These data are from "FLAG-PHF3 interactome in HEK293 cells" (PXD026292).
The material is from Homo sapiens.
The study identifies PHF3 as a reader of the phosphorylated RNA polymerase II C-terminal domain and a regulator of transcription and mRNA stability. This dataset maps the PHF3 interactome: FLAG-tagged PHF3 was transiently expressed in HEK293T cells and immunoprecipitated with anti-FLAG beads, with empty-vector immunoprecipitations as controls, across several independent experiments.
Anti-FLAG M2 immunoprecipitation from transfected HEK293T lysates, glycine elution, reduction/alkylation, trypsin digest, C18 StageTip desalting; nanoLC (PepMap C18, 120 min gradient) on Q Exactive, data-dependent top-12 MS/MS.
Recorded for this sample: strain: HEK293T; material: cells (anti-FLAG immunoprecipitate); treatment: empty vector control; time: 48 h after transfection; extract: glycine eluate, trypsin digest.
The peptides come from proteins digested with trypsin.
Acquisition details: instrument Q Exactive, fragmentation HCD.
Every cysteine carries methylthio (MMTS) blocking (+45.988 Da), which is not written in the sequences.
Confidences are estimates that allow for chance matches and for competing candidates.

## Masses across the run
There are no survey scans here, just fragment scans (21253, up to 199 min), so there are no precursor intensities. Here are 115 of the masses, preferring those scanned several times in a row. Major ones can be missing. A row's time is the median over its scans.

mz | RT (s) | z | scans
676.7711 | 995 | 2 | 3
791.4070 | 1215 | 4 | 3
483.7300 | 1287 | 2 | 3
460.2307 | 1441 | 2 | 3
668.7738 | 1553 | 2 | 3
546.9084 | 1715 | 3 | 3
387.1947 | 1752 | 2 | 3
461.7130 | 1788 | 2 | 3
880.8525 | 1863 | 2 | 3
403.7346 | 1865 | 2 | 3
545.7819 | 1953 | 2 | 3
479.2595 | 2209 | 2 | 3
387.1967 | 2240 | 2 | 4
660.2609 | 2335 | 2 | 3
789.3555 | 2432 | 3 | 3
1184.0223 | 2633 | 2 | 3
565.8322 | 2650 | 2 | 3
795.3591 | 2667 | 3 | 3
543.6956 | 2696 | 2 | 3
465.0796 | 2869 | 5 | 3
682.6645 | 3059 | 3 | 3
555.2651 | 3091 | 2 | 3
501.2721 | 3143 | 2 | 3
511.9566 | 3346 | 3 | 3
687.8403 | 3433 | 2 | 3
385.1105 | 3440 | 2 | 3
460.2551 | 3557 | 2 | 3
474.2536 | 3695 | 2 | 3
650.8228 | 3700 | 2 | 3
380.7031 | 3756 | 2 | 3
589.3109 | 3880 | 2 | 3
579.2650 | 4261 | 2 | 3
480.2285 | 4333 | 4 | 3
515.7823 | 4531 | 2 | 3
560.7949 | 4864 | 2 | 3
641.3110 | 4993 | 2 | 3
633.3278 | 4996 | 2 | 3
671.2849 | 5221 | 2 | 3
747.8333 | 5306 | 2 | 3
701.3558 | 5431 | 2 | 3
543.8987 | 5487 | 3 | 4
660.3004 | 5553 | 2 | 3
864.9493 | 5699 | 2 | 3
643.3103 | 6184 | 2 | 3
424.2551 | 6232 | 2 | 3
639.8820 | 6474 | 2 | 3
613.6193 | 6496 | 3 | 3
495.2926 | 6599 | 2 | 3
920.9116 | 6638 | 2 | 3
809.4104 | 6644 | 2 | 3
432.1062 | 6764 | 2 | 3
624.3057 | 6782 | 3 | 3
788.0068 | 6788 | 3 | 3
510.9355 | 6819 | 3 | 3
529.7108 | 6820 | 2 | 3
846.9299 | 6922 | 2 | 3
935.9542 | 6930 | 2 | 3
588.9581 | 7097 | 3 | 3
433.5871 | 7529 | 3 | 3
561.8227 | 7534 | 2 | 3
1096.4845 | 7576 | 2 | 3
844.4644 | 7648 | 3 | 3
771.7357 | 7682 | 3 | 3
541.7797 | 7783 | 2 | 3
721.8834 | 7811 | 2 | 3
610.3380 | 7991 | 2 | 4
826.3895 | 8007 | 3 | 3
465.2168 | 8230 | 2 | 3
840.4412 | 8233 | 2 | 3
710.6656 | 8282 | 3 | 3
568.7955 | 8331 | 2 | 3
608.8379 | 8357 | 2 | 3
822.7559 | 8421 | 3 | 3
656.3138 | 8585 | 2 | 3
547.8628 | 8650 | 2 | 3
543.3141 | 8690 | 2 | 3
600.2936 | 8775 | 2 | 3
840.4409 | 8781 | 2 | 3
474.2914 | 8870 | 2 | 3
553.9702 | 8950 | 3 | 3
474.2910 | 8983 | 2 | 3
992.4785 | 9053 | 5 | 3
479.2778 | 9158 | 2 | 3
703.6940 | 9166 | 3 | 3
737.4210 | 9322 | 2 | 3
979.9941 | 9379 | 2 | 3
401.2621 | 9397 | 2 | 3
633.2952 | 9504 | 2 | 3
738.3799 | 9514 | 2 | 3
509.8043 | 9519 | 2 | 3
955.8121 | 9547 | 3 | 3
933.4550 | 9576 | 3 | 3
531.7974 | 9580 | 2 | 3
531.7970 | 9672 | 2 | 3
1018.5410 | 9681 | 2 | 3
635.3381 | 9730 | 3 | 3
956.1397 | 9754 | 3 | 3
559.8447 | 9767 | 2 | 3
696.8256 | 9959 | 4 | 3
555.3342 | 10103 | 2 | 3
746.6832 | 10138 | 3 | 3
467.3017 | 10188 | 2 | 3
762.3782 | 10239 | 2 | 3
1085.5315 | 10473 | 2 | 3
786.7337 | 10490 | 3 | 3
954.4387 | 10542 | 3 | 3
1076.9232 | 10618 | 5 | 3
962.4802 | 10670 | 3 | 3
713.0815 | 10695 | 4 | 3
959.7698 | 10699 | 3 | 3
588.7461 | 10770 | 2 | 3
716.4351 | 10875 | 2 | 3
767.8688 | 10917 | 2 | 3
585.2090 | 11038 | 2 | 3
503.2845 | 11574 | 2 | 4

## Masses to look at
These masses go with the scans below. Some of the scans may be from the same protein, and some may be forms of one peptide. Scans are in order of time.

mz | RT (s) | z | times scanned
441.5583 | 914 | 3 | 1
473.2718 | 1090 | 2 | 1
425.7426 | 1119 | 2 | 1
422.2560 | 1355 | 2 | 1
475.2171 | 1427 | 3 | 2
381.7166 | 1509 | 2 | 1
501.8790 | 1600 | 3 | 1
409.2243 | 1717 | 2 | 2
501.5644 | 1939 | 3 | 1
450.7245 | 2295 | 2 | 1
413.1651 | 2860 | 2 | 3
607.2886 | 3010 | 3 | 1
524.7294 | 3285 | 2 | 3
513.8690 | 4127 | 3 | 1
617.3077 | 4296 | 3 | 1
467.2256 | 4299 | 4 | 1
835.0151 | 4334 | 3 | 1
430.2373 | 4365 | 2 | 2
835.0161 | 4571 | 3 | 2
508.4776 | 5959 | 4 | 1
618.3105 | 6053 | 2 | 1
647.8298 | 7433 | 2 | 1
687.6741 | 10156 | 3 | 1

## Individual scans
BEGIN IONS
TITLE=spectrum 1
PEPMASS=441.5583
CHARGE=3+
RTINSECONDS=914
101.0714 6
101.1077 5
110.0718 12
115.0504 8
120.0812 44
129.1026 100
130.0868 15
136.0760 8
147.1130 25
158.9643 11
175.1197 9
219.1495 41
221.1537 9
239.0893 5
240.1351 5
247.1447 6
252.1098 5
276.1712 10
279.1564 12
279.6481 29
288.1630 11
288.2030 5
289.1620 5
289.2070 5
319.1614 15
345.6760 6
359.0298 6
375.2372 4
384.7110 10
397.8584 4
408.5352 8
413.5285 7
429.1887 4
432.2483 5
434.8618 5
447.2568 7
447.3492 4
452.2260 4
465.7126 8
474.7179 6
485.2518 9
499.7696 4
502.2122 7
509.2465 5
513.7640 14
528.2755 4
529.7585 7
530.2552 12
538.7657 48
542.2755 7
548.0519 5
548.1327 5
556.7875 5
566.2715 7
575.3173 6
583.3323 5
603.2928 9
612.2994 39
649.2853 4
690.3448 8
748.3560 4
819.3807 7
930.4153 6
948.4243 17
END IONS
Annotation: 147.11: y(1) +K | 319.16: y(3) +GD | 447.26: y(4) +K | 575.32: y(5) +Q | 288.16: y(5)^2 | 690.34: y(6) +N(deam) | 345.68: y(6)^2 | 819.38: y(7) +E | 948.42: y(8) +E | 474.72: y(8)^2 | 538.77: y(9)^2 +K | 612.30: y(10)^2 +F | 408.54: y(10)^3 | 247.14: b(2) +VF | 375.24: b(3) +K | 748.36: b(6) +EEN(deam) | 129.10: y(1)-18 | 130.09: y(1)-17 | 279.16: y(5)-18^2 | 279.65: y(5)-17^2 | 930.42: y(8)-18 | 465.71: y(8)-18^2 | 529.76: y(9)-18^2 | 530.26: y(9)-17^2 | 603.29: y(10)-18^2 | 219.15: a(2) | 276.17: FK internal | 502.21: KEEN(deam) internal | 101.07: immonium Q | 101.11: immonium K | 120.08: immonium F
Proposed peptides:
1. VFKEEN(deam)QKGDK [0.99]
Protein: Bcl-2-associated transcription factor 1 (BCLAF1, Q9NYF8)

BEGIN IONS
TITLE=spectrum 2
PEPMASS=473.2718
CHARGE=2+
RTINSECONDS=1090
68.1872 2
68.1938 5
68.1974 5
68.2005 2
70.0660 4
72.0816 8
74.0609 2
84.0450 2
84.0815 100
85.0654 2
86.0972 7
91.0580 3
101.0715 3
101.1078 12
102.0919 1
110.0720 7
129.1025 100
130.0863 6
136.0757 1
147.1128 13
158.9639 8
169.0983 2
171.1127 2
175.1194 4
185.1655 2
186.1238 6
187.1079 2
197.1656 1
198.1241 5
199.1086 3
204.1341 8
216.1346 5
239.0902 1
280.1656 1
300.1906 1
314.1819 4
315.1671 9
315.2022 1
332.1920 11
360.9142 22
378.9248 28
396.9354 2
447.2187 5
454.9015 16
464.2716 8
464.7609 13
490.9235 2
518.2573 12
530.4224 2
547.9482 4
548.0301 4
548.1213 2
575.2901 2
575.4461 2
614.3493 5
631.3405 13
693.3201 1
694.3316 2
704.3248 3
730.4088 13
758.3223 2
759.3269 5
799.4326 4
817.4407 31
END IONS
Annotation: 147.11: y(1) +K | 204.13: y(2) +G | 332.19: y(3) +Q | 447.22: y(4) +D | 518.26: y(5) +A | 631.34: y(6) +L | 730.41: y(7) +V | 817.44: y(8) +S | 216.13: b(2) +KS | 315.20: b(3) +V | 614.35: b(6) +LAD | 799.43: b(8) +QG | 129.10: y(1)-18 | 130.09: y(1)-17 | 186.12: y(2)-18 | 187.11: y(2)-17 | 314.18: y(3)-18 | 315.17: y(3)-17 | 198.12: b(2)-18 | 199.11: b(2)-17 | 101.11: a(1) | 464.76: parent-17^2 | 300.19: SVL internal | 72.08: immonium V | 84.05: immonium Q-17 | 84.08: immonium K-17 | 86.10: immonium L/I | 101.07: immonium Q
Proposed peptides:
1. KSVLADQGK [0.99]
Protein: Bcl-2-associated transcription factor 1 (BCLAF1, Q9NYF8)

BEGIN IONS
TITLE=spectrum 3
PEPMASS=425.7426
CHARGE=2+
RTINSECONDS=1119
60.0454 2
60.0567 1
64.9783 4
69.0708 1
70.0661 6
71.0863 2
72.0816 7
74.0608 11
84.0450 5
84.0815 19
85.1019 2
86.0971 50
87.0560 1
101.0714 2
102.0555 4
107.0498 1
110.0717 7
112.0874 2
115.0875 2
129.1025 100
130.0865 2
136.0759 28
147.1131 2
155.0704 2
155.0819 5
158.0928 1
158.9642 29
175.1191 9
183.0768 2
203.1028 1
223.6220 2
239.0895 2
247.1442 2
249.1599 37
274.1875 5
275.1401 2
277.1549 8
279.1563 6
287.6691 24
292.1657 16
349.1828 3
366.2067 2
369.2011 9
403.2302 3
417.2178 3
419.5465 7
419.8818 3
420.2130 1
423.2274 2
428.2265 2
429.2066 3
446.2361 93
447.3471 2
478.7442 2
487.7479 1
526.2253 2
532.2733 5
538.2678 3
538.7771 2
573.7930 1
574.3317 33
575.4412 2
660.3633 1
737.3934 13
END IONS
Annotation: 175.12: y(1) +R | 349.18: y(3) +SS | 446.24: y(4) +P | 223.62: y(4)^2 | 574.33: y(5) +K | 287.67: y(5)^2 | 737.39: y(6) +Y | 369.20: y(6)^2 | 277.15: b(2) +IY | 158.09: y(1)-17 | 428.23: y(4)-18 | 429.21: y(4)-17 | 279.16: y(5)-17^2 | 249.16: a(2) | 292.17: YK internal | 60.05: immonium S | 70.07: immonium P | 84.08: immonium K-17 | 86.10: immonium L/I | 112.09: immonium R-17 | 136.08: immonium Y
Proposed peptides:
1. IYKPSSR [0.98]
Protein: U2 snRNP-associated SURP motif-containing protein (U2SURP, O15042)

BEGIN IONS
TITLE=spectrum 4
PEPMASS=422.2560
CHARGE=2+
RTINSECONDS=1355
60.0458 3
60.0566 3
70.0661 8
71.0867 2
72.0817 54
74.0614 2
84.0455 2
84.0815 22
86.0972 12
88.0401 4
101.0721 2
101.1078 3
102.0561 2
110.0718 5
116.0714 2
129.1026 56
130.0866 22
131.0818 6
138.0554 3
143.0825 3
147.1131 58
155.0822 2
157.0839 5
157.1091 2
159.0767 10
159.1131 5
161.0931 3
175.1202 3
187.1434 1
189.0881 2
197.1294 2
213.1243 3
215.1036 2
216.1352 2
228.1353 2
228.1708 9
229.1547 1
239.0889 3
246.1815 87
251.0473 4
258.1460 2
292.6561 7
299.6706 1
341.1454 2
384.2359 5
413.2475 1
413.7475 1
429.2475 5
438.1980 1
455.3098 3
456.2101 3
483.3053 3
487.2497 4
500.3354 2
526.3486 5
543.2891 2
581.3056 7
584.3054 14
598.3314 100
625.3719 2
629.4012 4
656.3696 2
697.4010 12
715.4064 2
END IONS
Annotation: 147.11: y(1) +K | 246.18: y(2) +V | 384.24: b(3) +RVQ | 483.31: b(4) +V | 598.33: b(5) +D | 299.67: b(5)^2 | 697.40: b(6) +V | 129.10: y(1)-18 | 130.09: y(1)-17 | 228.17: y(2)-18 | 229.15: y(2)-17 | 581.31: b(5)-17 | 455.31: a(4) | 413.25: parent-18^2 | 413.75: parent-17^2 | 215.10: VD internal | 228.14: VQ internal | 72.08: immonium V | 84.05: immonium Q-17 | 84.08: immonium K-17 | 88.04: immonium D | 101.07: immonium Q | 101.11: immonium K
Proposed peptides:
1. RVQVDVK [0.95]
Protein: Transcription intermediary factor 1-beta (TRIM28, Q13263)

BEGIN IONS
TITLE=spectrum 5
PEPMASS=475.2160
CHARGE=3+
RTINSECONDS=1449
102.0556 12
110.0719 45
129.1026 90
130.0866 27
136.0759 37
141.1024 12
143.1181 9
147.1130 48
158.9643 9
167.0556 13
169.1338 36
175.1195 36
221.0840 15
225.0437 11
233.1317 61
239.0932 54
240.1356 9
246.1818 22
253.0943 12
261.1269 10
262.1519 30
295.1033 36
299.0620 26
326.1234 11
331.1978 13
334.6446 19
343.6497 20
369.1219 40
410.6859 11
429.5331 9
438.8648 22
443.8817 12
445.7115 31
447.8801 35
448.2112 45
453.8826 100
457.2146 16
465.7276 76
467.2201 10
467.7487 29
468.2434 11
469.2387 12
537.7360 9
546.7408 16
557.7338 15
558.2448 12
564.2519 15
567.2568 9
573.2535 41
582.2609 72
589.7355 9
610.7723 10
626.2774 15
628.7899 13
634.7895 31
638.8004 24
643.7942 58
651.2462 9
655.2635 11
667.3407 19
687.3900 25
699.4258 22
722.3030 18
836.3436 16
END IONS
Annotation: 147.11: y(1) +K | 246.18: y(2) +V | 445.71: y(7)^2 | 546.74: y(9)^2 +SD | 582.26: y(10)^2 +A | 638.80: y(11)^2 +I | 261.13: b(2) +M(ox)I | 589.74: b(10)^2 | 129.10: y(1)-18 | 130.09: y(1)-17 | 537.74: y(9)-18^2 | 573.25: y(10)-18^2 | 233.13: a(2) | 453.88: parent-64^3 | 110.07: immonium H
Proposed peptides:
1. M(ox)IASDSHRPEVK plus a calcium ion in place of two protons (+37.947 Da), site not determined [0.90]
Protein: Bcl-2-associated transcription factor 1 (BCLAF1, Q9NYF8)

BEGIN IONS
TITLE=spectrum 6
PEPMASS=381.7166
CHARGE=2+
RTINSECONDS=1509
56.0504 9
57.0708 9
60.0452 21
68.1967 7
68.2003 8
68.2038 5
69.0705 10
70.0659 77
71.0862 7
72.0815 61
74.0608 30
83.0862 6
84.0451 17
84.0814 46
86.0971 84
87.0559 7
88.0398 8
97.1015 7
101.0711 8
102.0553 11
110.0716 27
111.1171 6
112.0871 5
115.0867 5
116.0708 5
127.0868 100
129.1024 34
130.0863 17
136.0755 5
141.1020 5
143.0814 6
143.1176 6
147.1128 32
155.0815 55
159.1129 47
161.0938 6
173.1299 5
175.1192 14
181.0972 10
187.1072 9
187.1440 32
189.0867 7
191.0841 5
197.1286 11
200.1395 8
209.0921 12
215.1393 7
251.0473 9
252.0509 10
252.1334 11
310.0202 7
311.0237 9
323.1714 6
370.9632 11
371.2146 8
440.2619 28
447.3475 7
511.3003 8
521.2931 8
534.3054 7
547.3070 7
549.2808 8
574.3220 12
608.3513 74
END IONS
Annotation: 175.12: y(1) +R | 440.26: y(4) +PAP | 511.30: y(5) +A | 608.35: y(6) +P | 155.08: b(2) +GP | 252.13: b(3) +P | 323.17: b(4) +A | 127.09: a(2) | 70.07: immonium P | 112.09: immonium R-17
Proposed peptides:
1. GPPAPAPR [0.95]
Protein: Gamma-tubulin complex component 2 (TUBGCP2, Q9BSJ2) (or a close relative)

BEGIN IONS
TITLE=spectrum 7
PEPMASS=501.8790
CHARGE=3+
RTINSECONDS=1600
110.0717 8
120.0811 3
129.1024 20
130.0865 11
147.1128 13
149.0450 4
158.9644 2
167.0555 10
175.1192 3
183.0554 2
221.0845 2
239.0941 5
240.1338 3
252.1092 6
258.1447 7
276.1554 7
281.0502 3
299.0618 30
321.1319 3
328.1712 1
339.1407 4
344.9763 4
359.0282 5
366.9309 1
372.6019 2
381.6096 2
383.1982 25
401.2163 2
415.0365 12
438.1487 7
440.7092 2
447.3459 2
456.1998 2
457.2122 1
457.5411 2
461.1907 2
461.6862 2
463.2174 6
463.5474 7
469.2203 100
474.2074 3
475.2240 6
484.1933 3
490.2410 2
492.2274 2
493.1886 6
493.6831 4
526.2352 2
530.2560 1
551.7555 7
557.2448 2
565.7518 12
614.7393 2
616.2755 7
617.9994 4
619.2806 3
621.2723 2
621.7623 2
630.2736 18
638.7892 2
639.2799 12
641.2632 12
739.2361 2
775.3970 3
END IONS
Annotation: 147.11: y(1) +K | 276.16: y(2) +E | 383.20: y(6)^2 | 440.71: y(7)^2 +D | 328.17: b(3) +GNR | 457.21: b(4) +E | 739.24: b(6) +S(ph)D | 614.74: b(10)^2 | 129.10: y(1)-18 | 130.09: y(1)-17 | 258.14: y(2)-18 | 475.22: y(8)-98^2 | 526.24: b(5)-98 | 641.26: b(6)-98 | 321.13: b(6)-98^2 | 565.75: b(10)-98^2 | 630.27: b(11)-98^2 | 469.22: parent-98^3 | 490.24: GFRE internal | 120.08: immonium F
Proposed peptides:
1. GNRES(ph)DGFREEK [0.99]
Protein: Bcl-2-associated transcription factor 1 (BCLAF1, Q9NYF8)

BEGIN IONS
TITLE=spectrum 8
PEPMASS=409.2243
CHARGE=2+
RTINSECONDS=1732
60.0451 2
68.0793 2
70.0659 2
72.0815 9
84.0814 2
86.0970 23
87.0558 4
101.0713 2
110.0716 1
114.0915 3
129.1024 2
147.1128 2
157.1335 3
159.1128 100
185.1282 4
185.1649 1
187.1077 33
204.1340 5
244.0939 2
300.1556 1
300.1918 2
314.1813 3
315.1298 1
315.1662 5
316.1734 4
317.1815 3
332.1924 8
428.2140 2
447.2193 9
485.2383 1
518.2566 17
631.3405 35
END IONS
Against scan 2, this peptide measures about 128.09 Da lighter. Shared peaks include that scan's y(1), y(2), y(3), y(4), y(5) and y(6). Shifted by that mass: scan 2's b(3) to 187.11 (b(2) here).
Annotation: 147.11: y(1) +K | 204.13: y(2) +G | 332.19: y(3) +Q | 447.22: y(4) +D | 518.26: y(5) +A | 631.34: y(6) +L | 316.17: y(6)^2 | 187.11: b(2) +SV | 300.19: b(3) +L | 129.10: y(1)-18 | 314.18: y(3)-18 | 315.17: y(3)-17 | 60.05: a(1) | 159.11: a(2) | 157.13: LA-28 internal | 185.13: LA internal | 244.09: DQ internal | 300.16: LAD internal | 315.13: ADQ internal | 428.21: LADQ internal | 72.08: immonium V | 84.08: immonium K-17 | 86.10: immonium L/I | 101.07: immonium Q
Proposed peptides:
1. SVLADQGK [0.99]
Protein: Bcl-2-associated transcription factor 1 (BCLAF1, Q9NYF8)

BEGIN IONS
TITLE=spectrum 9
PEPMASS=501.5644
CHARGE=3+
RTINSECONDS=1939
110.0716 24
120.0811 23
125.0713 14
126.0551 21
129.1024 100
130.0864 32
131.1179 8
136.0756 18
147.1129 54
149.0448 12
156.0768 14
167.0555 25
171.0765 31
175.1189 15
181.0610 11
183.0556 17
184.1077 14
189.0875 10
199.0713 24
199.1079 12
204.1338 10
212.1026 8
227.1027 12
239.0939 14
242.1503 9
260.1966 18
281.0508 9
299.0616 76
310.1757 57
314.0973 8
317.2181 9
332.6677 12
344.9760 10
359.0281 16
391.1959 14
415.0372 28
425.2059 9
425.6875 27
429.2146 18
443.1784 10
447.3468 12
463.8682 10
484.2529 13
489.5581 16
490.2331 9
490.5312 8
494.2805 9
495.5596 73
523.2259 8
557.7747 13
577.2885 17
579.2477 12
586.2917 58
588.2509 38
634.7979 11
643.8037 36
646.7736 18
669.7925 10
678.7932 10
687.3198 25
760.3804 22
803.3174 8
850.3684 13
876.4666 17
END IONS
Annotation: 147.11: y(1) +K | 310.18: y(2) +Y | 425.21: y(3) +N(deam) | 484.25: y(7)^2 | 557.77: y(8)^2 +F | 586.29: y(9)^2 +G | 391.20: y(9)^3 | 643.80: y(10)^2 +D | 687.32: y(11)^2 +S | 678.79: b(11)^2 | 129.10: y(1)-18 | 130.09: y(1)-17 | 332.67: y(5)-18^2 | 577.29: y(9)-18^2 | 634.80: y(10)-18^2 | 199.07: b(2)-18 | 314.10: b(3)-18 | 588.25: b(10)-18^2 | 669.79: b(11)-18^2 | 189.09: a(2) | 495.56: parent-18^3 | 120.08: immonium F | 136.08: immonium Y
Proposed peptides:
1. ESDGFREEKN(deam)YK [0.99]
Protein: Bcl-2-associated transcription factor 1 (BCLAF1, Q9NYF8)

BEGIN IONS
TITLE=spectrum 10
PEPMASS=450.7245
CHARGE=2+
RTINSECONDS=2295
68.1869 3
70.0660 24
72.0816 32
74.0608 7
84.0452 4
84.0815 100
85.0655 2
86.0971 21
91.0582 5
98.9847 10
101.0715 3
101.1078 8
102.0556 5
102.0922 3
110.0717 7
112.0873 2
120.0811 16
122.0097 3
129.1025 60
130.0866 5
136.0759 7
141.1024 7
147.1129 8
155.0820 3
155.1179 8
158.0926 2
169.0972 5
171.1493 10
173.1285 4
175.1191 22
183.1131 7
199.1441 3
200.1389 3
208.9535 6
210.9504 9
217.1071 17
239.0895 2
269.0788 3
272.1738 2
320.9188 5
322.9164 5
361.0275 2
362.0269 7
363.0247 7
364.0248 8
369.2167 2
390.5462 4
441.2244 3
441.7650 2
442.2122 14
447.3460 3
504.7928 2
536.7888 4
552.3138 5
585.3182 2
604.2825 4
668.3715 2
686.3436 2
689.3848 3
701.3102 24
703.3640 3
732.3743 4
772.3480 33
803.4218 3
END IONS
Annotation: 175.12: y(1) +R | 552.31: y(4) +TYI | 701.31: y(5) +C | 772.35: y(6) +A | 200.14: b(2) +KA | 158.09: y(1)-17 | 183.11: b(2)-17 | 101.11: a(1) | 442.21: parent-17^2 | 74.06: immonium T | 84.08: immonium K-17 | 86.10: immonium L/I | 112.09: immonium R-17 | 136.08: immonium Y
Proposed peptides:
1. KACTYIR [0.95]
Protein: Dolichyl-diphosphooligosaccharide--protein glycosyltransferase subunit 2 (RPN2, P04844)

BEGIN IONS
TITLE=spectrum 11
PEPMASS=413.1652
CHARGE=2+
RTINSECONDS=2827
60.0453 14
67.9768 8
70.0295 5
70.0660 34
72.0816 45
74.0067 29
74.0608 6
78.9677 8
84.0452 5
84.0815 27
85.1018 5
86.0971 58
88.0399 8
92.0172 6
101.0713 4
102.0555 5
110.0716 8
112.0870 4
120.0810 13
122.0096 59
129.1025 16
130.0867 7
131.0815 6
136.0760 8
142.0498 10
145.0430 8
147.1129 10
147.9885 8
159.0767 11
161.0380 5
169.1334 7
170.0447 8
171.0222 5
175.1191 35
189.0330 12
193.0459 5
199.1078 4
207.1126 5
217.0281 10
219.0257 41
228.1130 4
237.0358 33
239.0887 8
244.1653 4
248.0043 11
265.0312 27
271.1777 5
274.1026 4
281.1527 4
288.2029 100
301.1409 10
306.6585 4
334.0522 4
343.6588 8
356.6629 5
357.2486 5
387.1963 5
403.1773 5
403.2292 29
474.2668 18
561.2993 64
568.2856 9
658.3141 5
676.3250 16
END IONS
Annotation: 175.12: y(1) +R | 288.20: y(2) +L | 403.23: y(3) +D | 474.27: y(4) +A | 561.30: y(5) +S | 281.15: y(5)^2 | 676.33: y(6) +D | 265.03: b(2) +CD | 271.18: y(2)-17 | 658.31: y(6)-18 | 334.05: b(3)-18 | 122.01: a(1) | 237.04: a(2) | 131.08: SA-28 internal | 159.08: SA internal | 274.10: DSA internal | 60.05: immonium S | 86.10: immonium L/I | 88.04: immonium D | 112.09: immonium R-17
Proposed peptides:
1. CDSADLR [0.99]
Protein: Bcl-2-associated transcription factor 1 (BCLAF1, Q9NYF8)

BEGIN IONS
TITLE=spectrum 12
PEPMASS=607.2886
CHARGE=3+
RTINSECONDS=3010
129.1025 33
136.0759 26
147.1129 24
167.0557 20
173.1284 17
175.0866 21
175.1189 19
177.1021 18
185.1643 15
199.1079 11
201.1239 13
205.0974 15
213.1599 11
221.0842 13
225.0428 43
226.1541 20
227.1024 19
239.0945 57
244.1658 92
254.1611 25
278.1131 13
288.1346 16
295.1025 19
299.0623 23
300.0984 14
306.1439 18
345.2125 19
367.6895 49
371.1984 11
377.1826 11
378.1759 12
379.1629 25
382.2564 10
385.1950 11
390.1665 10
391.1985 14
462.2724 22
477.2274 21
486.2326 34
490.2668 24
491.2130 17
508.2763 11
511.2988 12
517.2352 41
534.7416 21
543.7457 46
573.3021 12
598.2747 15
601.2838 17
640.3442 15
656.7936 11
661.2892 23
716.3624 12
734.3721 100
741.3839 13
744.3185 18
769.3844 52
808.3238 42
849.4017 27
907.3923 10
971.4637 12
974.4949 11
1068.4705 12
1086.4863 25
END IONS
Annotation: 147.11: y(1) +K | 244.17: y(2) +P | 345.21: y(3) +T | 508.28: y(4) +Y | 734.37: y(6) +PE | 367.69: y(6)^2 | 849.40: y(7) +D | 254.16: b(2) +RP | 382.26: b(3) +K | 511.30: b(4) +E | 640.34: b(5) +E | 769.38: b(6) +E | 385.20: b(6)^2 | 971.46: b(7) +W(ox) | 486.23: b(7)^2 | 1086.49: b(8) +D | 543.75: b(8)^2 | 656.79: b(10)^2 +PE | 129.10: y(1)-18 | 226.15: y(2)-18 | 490.27: y(4)-18 | 716.36: y(6)-18 | 517.24: y(8)-18^2 | 477.23: b(7)-18^2 | 1068.47: b(8)-18 | 534.74: b(8)-18^2 | 741.38: a(6) | 601.28: parent-18^3 | 199.11: TP internal | 227.10: PE internal | 390.17: PEY internal | 491.21: PEYT internal | 136.08: immonium Y
Proposed peptides:
1. RPKEEEW(ox)DPEYTPK [0.90]
Protein: Bcl-2-associated transcription factor 1 (BCLAF1, Q9NYF8)

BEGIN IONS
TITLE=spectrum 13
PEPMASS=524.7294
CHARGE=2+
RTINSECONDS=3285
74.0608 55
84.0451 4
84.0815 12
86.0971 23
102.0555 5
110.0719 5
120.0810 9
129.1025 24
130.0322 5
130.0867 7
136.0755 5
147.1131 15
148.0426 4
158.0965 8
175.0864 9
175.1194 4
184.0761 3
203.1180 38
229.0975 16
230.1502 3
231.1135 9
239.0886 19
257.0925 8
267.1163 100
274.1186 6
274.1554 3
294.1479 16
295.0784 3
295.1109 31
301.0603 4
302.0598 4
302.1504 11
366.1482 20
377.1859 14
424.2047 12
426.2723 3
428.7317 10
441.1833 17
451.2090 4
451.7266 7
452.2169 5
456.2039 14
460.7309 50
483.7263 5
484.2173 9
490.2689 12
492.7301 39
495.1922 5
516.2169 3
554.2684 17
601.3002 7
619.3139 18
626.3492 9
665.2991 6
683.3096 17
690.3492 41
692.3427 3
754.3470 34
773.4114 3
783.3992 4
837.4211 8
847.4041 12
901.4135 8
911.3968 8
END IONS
Annotation: 147.11: y(1) +K | 554.27: y(4) +FEM | 901.41: y(7) +IM(ox)S | 451.21: y(7)^2 | 495.19: b(4) | 129.10: y(1)-18 | 130.09: y(1)-17 | 837.42: y(7)-64 | 492.73: parent-64^2 | 516.22: parent-17^2 | 84.05: immonium E-18 | 84.08: immonium K-17 | 86.10: immonium L/I | 102.06: immonium E | 120.08: immonium F
Proposed peptides:
1. M(ox)IM(ox)SFEMK [0.45]
2. M(ox)IMSFEM(ox)K [0.40]
Same sequence; the site is what is uncertain.
Protein: U2 snRNP-associated SURP motif-containing protein (U2SURP, O15042)

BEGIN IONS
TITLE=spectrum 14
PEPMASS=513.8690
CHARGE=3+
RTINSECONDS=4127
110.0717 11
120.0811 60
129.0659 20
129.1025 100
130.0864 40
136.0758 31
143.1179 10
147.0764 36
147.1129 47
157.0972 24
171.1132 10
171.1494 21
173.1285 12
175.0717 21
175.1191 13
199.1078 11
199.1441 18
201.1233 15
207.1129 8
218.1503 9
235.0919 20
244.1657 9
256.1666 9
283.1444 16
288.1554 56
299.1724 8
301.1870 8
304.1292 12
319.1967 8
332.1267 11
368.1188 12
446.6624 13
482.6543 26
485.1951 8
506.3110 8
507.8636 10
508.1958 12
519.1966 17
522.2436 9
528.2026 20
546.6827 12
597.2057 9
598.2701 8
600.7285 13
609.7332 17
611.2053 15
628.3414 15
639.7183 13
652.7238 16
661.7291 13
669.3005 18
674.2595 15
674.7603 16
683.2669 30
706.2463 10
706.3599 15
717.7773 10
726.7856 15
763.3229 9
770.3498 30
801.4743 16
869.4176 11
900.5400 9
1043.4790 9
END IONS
Annotation: 147.11: y(1) +K | 218.15: y(2) +A | 319.20: y(3) +T | 528.20: y(10)^2 | 609.73: y(11)^2 +Y | 683.27: y(12)^2 +F | 726.79: y(13)^2 +S | 175.07: b(2) +SS | 129.10: y(1)-18 | 130.09: y(1)-17 | 201.12: y(2)-17 | 301.19: y(3)-18 | 519.20: y(10)-18^2 | 600.73: y(11)-18^2 | 674.26: y(12)-18^2 | 674.76: y(12)-17^2 | 717.78: y(13)-18^2 | 304.13: b(3)-18 | 147.08: a(2) | 507.86: parent-18^3 | 508.20: parent-17^3 | 120.08: immonium F | 136.08: immonium Y
Proposed peptides:
1. SSFYPDGGDQETAK + a calcium ion in place of two protons (+37.947 Da) (site open) [0.90]
Protein: Bcl-2-associated transcription factor 1 (BCLAF1, Q9NYF8)

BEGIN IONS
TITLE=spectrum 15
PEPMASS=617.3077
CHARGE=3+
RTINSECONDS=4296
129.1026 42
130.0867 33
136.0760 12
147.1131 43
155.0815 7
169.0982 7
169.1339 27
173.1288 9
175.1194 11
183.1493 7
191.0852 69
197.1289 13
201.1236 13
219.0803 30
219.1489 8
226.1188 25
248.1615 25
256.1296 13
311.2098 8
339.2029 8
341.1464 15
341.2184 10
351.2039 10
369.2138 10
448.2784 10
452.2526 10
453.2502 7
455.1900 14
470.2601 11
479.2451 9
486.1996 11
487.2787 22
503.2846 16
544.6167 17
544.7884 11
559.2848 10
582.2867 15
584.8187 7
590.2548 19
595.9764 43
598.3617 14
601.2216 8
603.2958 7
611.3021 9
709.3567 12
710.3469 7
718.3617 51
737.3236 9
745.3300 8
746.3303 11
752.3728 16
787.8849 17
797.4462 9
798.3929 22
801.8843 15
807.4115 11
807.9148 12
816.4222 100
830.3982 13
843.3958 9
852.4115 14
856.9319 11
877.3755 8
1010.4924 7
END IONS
Annotation: 147.11: y(1) +K | 248.16: y(2) +T | 448.28: y(4) +SL | 487.28: y(9)^2 | 544.79: y(10)^2 +D | 718.36: y(13)^2 +PLD(na) | 816.42: y(15)^2 +PV | 544.62: y(15)^3 | 219.08: b(2) +M(ox)A | 877.38: b(8) | 801.88: b(15)^2 | 852.41: b(16)^2 +T | 129.10: y(1)-18 | 130.09: y(1)-17 | 598.36: y(6)-18 | 709.36: y(13)-18^2 | 807.41: y(15)-18^2 | 807.91: y(15)-17^2 | 155.08: b(2)-64 | 351.20: b(4)-64 | 843.40: b(16)-18^2 | 191.09: a(2) | 595.98: parent-64^3 | 611.30: parent-18^3 | 169.10: AP internal | 169.13: PV-28 internal | 173.13: SL-28 internal | 197.13: PV internal | 201.12: SL internal | 256.13: PAS internal | 369.21: PASL internal | 470.26: PASLT internal
Proposed peptides:
1. M(ox)APVPLDDSNRPASLTK plus a sodium ion in place of a proton (+21.982 Da), site not determined [0.90]
Protein: Bcl-2-associated transcription factor 1 (BCLAF1, Q9NYF8)

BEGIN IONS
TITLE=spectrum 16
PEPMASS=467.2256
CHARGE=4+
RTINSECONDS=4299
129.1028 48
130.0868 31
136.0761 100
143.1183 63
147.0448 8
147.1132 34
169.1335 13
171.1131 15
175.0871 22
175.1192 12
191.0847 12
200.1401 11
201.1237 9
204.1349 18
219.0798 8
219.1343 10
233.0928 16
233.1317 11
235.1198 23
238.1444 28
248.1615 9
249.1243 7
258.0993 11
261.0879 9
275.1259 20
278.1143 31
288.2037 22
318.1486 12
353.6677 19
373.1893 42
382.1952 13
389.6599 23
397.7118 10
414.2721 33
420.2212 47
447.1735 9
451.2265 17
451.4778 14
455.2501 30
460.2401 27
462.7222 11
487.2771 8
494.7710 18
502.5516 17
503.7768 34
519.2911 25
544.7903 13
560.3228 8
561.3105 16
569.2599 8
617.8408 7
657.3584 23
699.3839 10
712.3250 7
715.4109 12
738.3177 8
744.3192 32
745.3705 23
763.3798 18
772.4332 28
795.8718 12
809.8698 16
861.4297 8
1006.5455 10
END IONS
Annotation: 147.11: y(1) +K | 248.16: y(2) +T | 487.28: y(9)^2 | 544.79: y(10)^2 +D | 219.08: b(2) +M(ox)A | 809.87: b(15)^2 | 129.10: y(1)-18 | 130.09: y(1)-17 | 744.32: b(14)-18^2 | 191.08: a(2) | 451.23: parent-64^4 | 462.72: parent-18^4 | 451.48: parent-64^4 iso1
Proposed peptides:
1. M(ox)APVPLDDSNRPASLTK plus a potassium ion in place of a proton (+37.956 Da), site not determined [0.40]
2. something else [0.60]
Protein: Bcl-2-associated transcription factor 1 (BCLAF1, Q9NYF8), if the peptide is right

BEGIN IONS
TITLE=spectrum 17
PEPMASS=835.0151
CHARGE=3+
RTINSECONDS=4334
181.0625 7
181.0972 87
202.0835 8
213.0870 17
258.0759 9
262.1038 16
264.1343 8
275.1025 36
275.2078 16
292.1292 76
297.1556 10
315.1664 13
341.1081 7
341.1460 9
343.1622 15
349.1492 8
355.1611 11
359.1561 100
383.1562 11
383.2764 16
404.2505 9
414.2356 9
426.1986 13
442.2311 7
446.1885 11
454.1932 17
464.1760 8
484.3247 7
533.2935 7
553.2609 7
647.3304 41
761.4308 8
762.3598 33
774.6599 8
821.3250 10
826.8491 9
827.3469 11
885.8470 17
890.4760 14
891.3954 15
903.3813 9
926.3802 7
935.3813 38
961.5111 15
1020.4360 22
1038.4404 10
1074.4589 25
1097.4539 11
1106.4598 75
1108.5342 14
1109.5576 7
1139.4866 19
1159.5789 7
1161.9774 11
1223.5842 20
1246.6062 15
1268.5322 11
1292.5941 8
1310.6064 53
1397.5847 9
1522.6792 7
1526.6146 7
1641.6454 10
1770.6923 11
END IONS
Annotation: 275.21: y(2) +KK | 404.25: y(3) +E | 533.29: y(4) +E | 647.33: y(5) +N | 762.36: y(6) +N(deam) | 1038.44: y(8) +M(ox)E | 1139.49: y(9) +T | 1268.53: y(10) +E | 1397.58: y(11) +E | 1526.61: y(12) +E | 1641.65: y(13) +D | 821.33: y(13)^2 | 1770.69: y(14) +E | 885.85: y(14)^2 | 935.38: y(15)^2 +V | 1020.44: y(17)^2 +GI | 292.13: b(2) +YQ | 349.15: b(3) +G | 464.18: b(4) +D | 1106.46: b(10) | 315.17: y(5)-18^2 | 903.38: y(15)-64^2 | 926.38: y(15)-18^2 | 1097.45: y(19)-18^2 | 1161.98: y(20)-17^2 | 275.10: b(2)-17 | 264.13: a(2) | 343.16: GDGI internal
Proposed peptides:
1. YQGDGIVEDEEETM(ox)EN(deam)NEEKK [0.80]
2. YQGDGIVEDEEETM(ox)ENN(deam)EEKK [0.20]
Same sequence; the site is what is uncertain.
Protein: Bcl-2-associated transcription factor 1 (BCLAF1, Q9NYF8)

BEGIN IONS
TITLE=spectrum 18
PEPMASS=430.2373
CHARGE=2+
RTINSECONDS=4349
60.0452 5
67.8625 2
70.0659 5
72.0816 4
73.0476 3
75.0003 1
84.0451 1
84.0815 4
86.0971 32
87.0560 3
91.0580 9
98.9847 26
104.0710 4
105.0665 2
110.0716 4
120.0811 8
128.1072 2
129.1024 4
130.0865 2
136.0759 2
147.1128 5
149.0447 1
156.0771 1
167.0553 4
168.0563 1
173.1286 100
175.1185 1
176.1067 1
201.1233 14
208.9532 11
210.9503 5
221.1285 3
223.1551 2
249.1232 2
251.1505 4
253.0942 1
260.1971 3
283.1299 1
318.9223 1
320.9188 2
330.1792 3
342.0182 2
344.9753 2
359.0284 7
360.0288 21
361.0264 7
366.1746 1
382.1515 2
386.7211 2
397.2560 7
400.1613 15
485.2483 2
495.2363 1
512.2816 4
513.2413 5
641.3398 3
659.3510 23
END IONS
Annotation: 147.11: y(1) +K | 260.20: y(2) +I | 397.26: y(3) +H | 512.28: y(4) +D | 659.35: y(5) +F | 330.18: y(5)^2 | 386.72: y(6)^2 +I | 201.12: b(2) +SI | 129.10: y(1)-18 | 130.09: y(1)-17 | 641.34: y(5)-18 | 60.05: a(1) | 173.13: a(2) | 223.16: HI-28 internal | 251.15: HI internal | 253.09: DH internal | 366.17: DHI internal | 400.16: FDH internal | 84.08: immonium K-17 | 86.10: immonium L/I | 110.07: immonium H | 120.08: immonium F
Proposed peptides:
1. SIFDHIK [0.99]
Protein: Bcl-2-associated transcription factor 1 (BCLAF1, Q9NYF8)

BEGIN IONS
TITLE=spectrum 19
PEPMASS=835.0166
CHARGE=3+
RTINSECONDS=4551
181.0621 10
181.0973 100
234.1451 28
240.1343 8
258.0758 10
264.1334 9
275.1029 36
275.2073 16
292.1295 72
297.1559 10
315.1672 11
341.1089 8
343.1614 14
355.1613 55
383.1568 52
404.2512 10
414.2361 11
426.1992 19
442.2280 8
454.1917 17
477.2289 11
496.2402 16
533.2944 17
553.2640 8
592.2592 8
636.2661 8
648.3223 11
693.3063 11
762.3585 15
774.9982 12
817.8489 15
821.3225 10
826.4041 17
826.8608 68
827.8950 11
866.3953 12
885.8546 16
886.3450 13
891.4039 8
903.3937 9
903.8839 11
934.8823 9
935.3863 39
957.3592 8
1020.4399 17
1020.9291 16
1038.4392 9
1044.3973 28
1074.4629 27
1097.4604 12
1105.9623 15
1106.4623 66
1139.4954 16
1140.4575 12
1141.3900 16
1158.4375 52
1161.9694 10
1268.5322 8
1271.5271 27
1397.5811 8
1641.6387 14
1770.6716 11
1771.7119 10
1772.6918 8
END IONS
Annotation: 275.21: y(2) +KK | 404.25: y(3) +E | 533.29: y(4) +E | 648.32: y(5) +N(deam) | 762.36: y(6) +N | 891.40: y(7) +E | 1038.44: y(8) +M(ox) | 1139.50: y(9) +T | 1268.53: y(10) +E | 1397.58: y(11) +E | 1641.64: y(13) +DE | 821.32: y(13)^2 | 1770.67: y(14) +E | 885.85: y(14)^2 | 935.39: y(15)^2 +V | 1020.44: y(17)^2 +GI | 292.13: b(2) +YQ | 1106.46: b(10) | 1097.46: y(19)-18^2 | 1161.97: y(20)-17^2 | 275.10: b(2)-17 | 264.13: a(2) | 343.16: GDGI internal
Proposed peptides:
1. YQGDGIVEDEEETM(ox)ENN(deam)EEKK [0.95]
Protein: Bcl-2-associated transcription factor 1 (BCLAF1, Q9NYF8)

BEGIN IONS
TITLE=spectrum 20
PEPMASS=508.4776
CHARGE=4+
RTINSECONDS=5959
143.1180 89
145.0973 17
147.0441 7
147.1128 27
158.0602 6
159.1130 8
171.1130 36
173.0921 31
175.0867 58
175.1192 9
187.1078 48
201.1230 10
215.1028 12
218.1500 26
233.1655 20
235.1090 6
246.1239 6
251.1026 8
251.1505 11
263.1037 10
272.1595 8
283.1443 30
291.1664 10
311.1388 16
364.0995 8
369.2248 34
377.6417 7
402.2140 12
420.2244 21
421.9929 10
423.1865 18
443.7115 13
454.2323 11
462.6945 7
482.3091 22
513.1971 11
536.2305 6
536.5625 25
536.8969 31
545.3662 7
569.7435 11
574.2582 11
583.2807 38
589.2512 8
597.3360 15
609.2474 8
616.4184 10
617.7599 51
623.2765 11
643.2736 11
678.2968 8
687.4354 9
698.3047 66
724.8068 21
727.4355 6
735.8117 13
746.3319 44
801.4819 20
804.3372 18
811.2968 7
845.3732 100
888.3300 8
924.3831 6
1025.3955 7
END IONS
Annotation: 147.11: y(1) +K | 218.15: y(2) +A | 420.22: y(3) +W(ox) | 678.30: y(11)^2 | 735.81: y(12)^2 +D | 804.34: y(13)^2 +H | 536.56: y(13)^3 | 574.26: y(14)^3 +L | 623.28: y(15)^3 +F | 311.14: b(2) +YF | 589.25: b(9)^2 | 617.76: b(10)^2 +G | 724.81: b(12)^2 +VD | 201.12: y(2)-17 | 402.21: y(3)-18 | 609.25: b(10)-17^2 | 283.14: a(2) | 536.90: y(13)^3 iso1
Proposed peptides:
1. YFLHDDRDDGVDYW(ox)AK [0.90]
Protein: Bcl-2-associated transcription factor 1 (BCLAF1, Q9NYF8)

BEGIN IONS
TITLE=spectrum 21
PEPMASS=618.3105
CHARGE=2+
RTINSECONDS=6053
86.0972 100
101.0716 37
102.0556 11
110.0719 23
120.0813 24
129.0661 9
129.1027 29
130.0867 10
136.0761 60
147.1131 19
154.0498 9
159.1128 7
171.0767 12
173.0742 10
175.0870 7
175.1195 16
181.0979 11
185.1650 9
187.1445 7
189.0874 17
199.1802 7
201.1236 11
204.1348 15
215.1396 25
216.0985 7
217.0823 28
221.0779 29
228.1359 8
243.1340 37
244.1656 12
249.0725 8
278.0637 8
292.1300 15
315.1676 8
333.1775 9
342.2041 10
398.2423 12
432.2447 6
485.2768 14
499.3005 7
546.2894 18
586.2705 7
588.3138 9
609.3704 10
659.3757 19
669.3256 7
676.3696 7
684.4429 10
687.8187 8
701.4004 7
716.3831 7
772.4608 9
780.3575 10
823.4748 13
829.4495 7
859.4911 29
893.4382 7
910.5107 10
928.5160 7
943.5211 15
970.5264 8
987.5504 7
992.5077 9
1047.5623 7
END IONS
Annotation: 147.11: y(1) +K | 204.13: y(2) +G | 333.18: y(3) +E | 432.24: y(4) +V | 546.29: y(5) +N | 659.38: y(6) +I | 772.46: y(7) +L | 859.49: y(8) +S | 987.55: y(9) +Q | 249.07: b(2) +VC | 129.10: y(1)-18 | 130.09: y(1)-17 | 315.17: y(3)-18 | 970.53: y(9)-17 | 485.28: y(9)-18^2 | 221.08: a(2) | 86.10: immonium L/I | 101.07: immonium Q | 102.06: immonium E
Proposed peptides:
1. VCQSLINVEGK [0.98]
Protein: Type 1 phosphatidylinositol 4,5-bisphosphate 4-phosphatase (PIP4P1, Q86T03)

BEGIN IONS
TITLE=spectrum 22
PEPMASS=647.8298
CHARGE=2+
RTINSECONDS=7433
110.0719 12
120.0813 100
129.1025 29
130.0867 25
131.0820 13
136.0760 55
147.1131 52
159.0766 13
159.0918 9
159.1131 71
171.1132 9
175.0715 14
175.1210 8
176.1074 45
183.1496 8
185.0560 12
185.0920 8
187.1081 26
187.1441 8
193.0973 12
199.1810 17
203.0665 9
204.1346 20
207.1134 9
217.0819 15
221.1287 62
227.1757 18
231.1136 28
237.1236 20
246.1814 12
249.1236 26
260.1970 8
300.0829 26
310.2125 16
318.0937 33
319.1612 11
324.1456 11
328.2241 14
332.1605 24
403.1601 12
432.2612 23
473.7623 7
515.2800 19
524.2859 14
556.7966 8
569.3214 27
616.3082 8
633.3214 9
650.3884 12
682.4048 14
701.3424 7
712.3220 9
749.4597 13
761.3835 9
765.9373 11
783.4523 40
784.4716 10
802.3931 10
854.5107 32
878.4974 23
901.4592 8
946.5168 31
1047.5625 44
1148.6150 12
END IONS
Annotation: 147.11: y(1) +K | 260.20: y(2) +I | 650.39: y(5) +YNI | 749.46: y(6) +V | 878.50: y(7) +E | 203.07: b(2) +DS | 318.09: b(3) +D | 129.10: y(1)-18 | 130.09: y(1)-17 | 185.06: b(2)-18 | 300.08: b(3)-18 | 175.07: a(2) | 136.08: immonium Y
Proposed peptides:
1. DSDVEVYNIIK [0.99]
Protein: Serine hydroxymethyltransferase, cytosolic (SHMT1, P34896)

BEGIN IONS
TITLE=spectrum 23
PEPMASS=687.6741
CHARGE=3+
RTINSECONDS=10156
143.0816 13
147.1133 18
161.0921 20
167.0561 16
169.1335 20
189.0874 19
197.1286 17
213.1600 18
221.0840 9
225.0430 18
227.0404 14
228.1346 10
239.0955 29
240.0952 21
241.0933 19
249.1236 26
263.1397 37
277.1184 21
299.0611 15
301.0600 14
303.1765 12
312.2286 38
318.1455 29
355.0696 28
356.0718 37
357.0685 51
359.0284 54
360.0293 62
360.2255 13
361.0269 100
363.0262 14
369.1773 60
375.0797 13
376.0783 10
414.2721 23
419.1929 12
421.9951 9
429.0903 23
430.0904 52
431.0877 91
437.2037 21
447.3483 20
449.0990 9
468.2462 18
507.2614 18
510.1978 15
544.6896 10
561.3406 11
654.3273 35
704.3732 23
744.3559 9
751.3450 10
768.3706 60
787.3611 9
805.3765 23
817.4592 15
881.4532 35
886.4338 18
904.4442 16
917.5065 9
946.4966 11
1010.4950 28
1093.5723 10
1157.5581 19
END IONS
Annotation: 147.11: y(1) +K | 360.23: y(3) +NV | 507.26: y(4) +M(ox) | 654.33: y(5) +F | 768.37: y(6) +N | 881.45: y(7) +L | 1010.50: y(8) +E | 1157.56: y(9) +F | 189.09: b(2) +TS | 437.20: b(4) +FT | 805.38: b(8) | 904.44: b(9) +V | 704.37: y(6)-64 | 751.35: y(6)-17 | 817.46: y(7)-64 | 946.50: y(8)-64 | 1093.57: y(9)-64 | 318.15: b(3)-18 | 419.19: b(4)-18 | 787.36: b(8)-18 | 886.43: b(9)-18 | 161.09: a(2) | 369.18: PVGD internal | 468.25: PVGDV internal
Proposed peptides:
1. TSFTPVGDVFELNFM(ox)NVK [0.99]
Protein: Dolichyl-diphosphooligosaccharide--protein glycosyltransferase subunit 2 (RPN2, P04844)

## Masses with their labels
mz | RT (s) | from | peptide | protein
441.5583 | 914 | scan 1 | VFKEEN(deam)QKGDK | BCLAF1
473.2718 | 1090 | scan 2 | KSVLADQGK | BCLAF1
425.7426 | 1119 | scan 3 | IYKPSSR | U2SURP
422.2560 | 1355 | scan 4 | RVQVDVK | TRIM28
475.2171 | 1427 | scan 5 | M(ox)IASDSHRPEVK and a calcium ion in place of two protons (+37.947 Da), position not fixed by the fragments | BCLAF1
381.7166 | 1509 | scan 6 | GPPAPAPR | TUBGCP2 (or a close relative)
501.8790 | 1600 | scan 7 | GNRES(ph)DGFREEK | BCLAF1
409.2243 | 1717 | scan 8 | SVLADQGK | BCLAF1
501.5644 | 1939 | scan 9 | ESDGFREEKN(deam)YK | BCLAF1
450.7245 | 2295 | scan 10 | KACTYIR | RPN2
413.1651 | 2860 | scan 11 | CDSADLR | BCLAF1
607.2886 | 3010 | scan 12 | RPKEEEW(ox)DPEYTPK | BCLAF1
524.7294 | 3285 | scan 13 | M(ox)IM(ox)SFEMK (site uncertain) | U2SURP
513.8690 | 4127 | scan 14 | SSFYPDGGDQETAK and a calcium ion in place of two protons (+37.947 Da), position not fixed by the fragments | BCLAF1
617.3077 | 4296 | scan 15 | M(ox)APVPLDDSNRPASLTK + a sodium ion in place of a proton (+21.982 Da) (site open) | BCLAF1
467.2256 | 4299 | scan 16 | M(ox)APVPLDDSNRPASLTK plus a potassium ion in place of a proton (+37.956 Da), site not determined (only a guess) | BCLAF1, if the peptide is right
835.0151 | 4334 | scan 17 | YQGDGIVEDEEETM(ox)EN(deam)NEEKK (site uncertain) | BCLAF1
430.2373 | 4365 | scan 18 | SIFDHIK | BCLAF1
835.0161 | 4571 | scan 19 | YQGDGIVEDEEETM(ox)ENN(deam)EEKK | BCLAF1
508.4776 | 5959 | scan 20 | YFLHDDRDDGVDYW(ox)AK | BCLAF1
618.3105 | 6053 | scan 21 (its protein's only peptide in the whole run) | VCQSLINVEGK | PIP4P1 (rests on one peptide)
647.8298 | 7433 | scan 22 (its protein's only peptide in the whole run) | DSDVEVYNIIK | SHMT1 (rests on one peptide)
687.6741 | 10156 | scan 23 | TSFTPVGDVFELNFM(ox)NVK | RPN2

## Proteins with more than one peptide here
- Scans 1, 2, 5, 7, 8, 9, 11, 12, 14, 15, 17, 18, 19 and 20: 13 peptides of Bcl-2-associated transcription factor 1 (BCLAF1, Q9NYF8). These scans cover residues 319-332, 413-421, 446-460, 537-548, 551-567, 587-593, 674-684, 688-694, 829-842, 846-861 and 892-912 of its 920 residues. Scan 16 may belong here too.
- Scans 3 and 13: 2 peptides of U2 snRNP-associated SURP motif-containing protein (U2SURP, O15042). These scans cover residues 157-163 and 342-349 of its 1029 residues.
- Scans 10 and 23: 2 peptides of Dolichyl-diphosphooligosaccharide--protein glycosyltransferase subunit 2 (RPN2, P04844). These scans cover residues 70-76 and 323-340 of its 631 residues.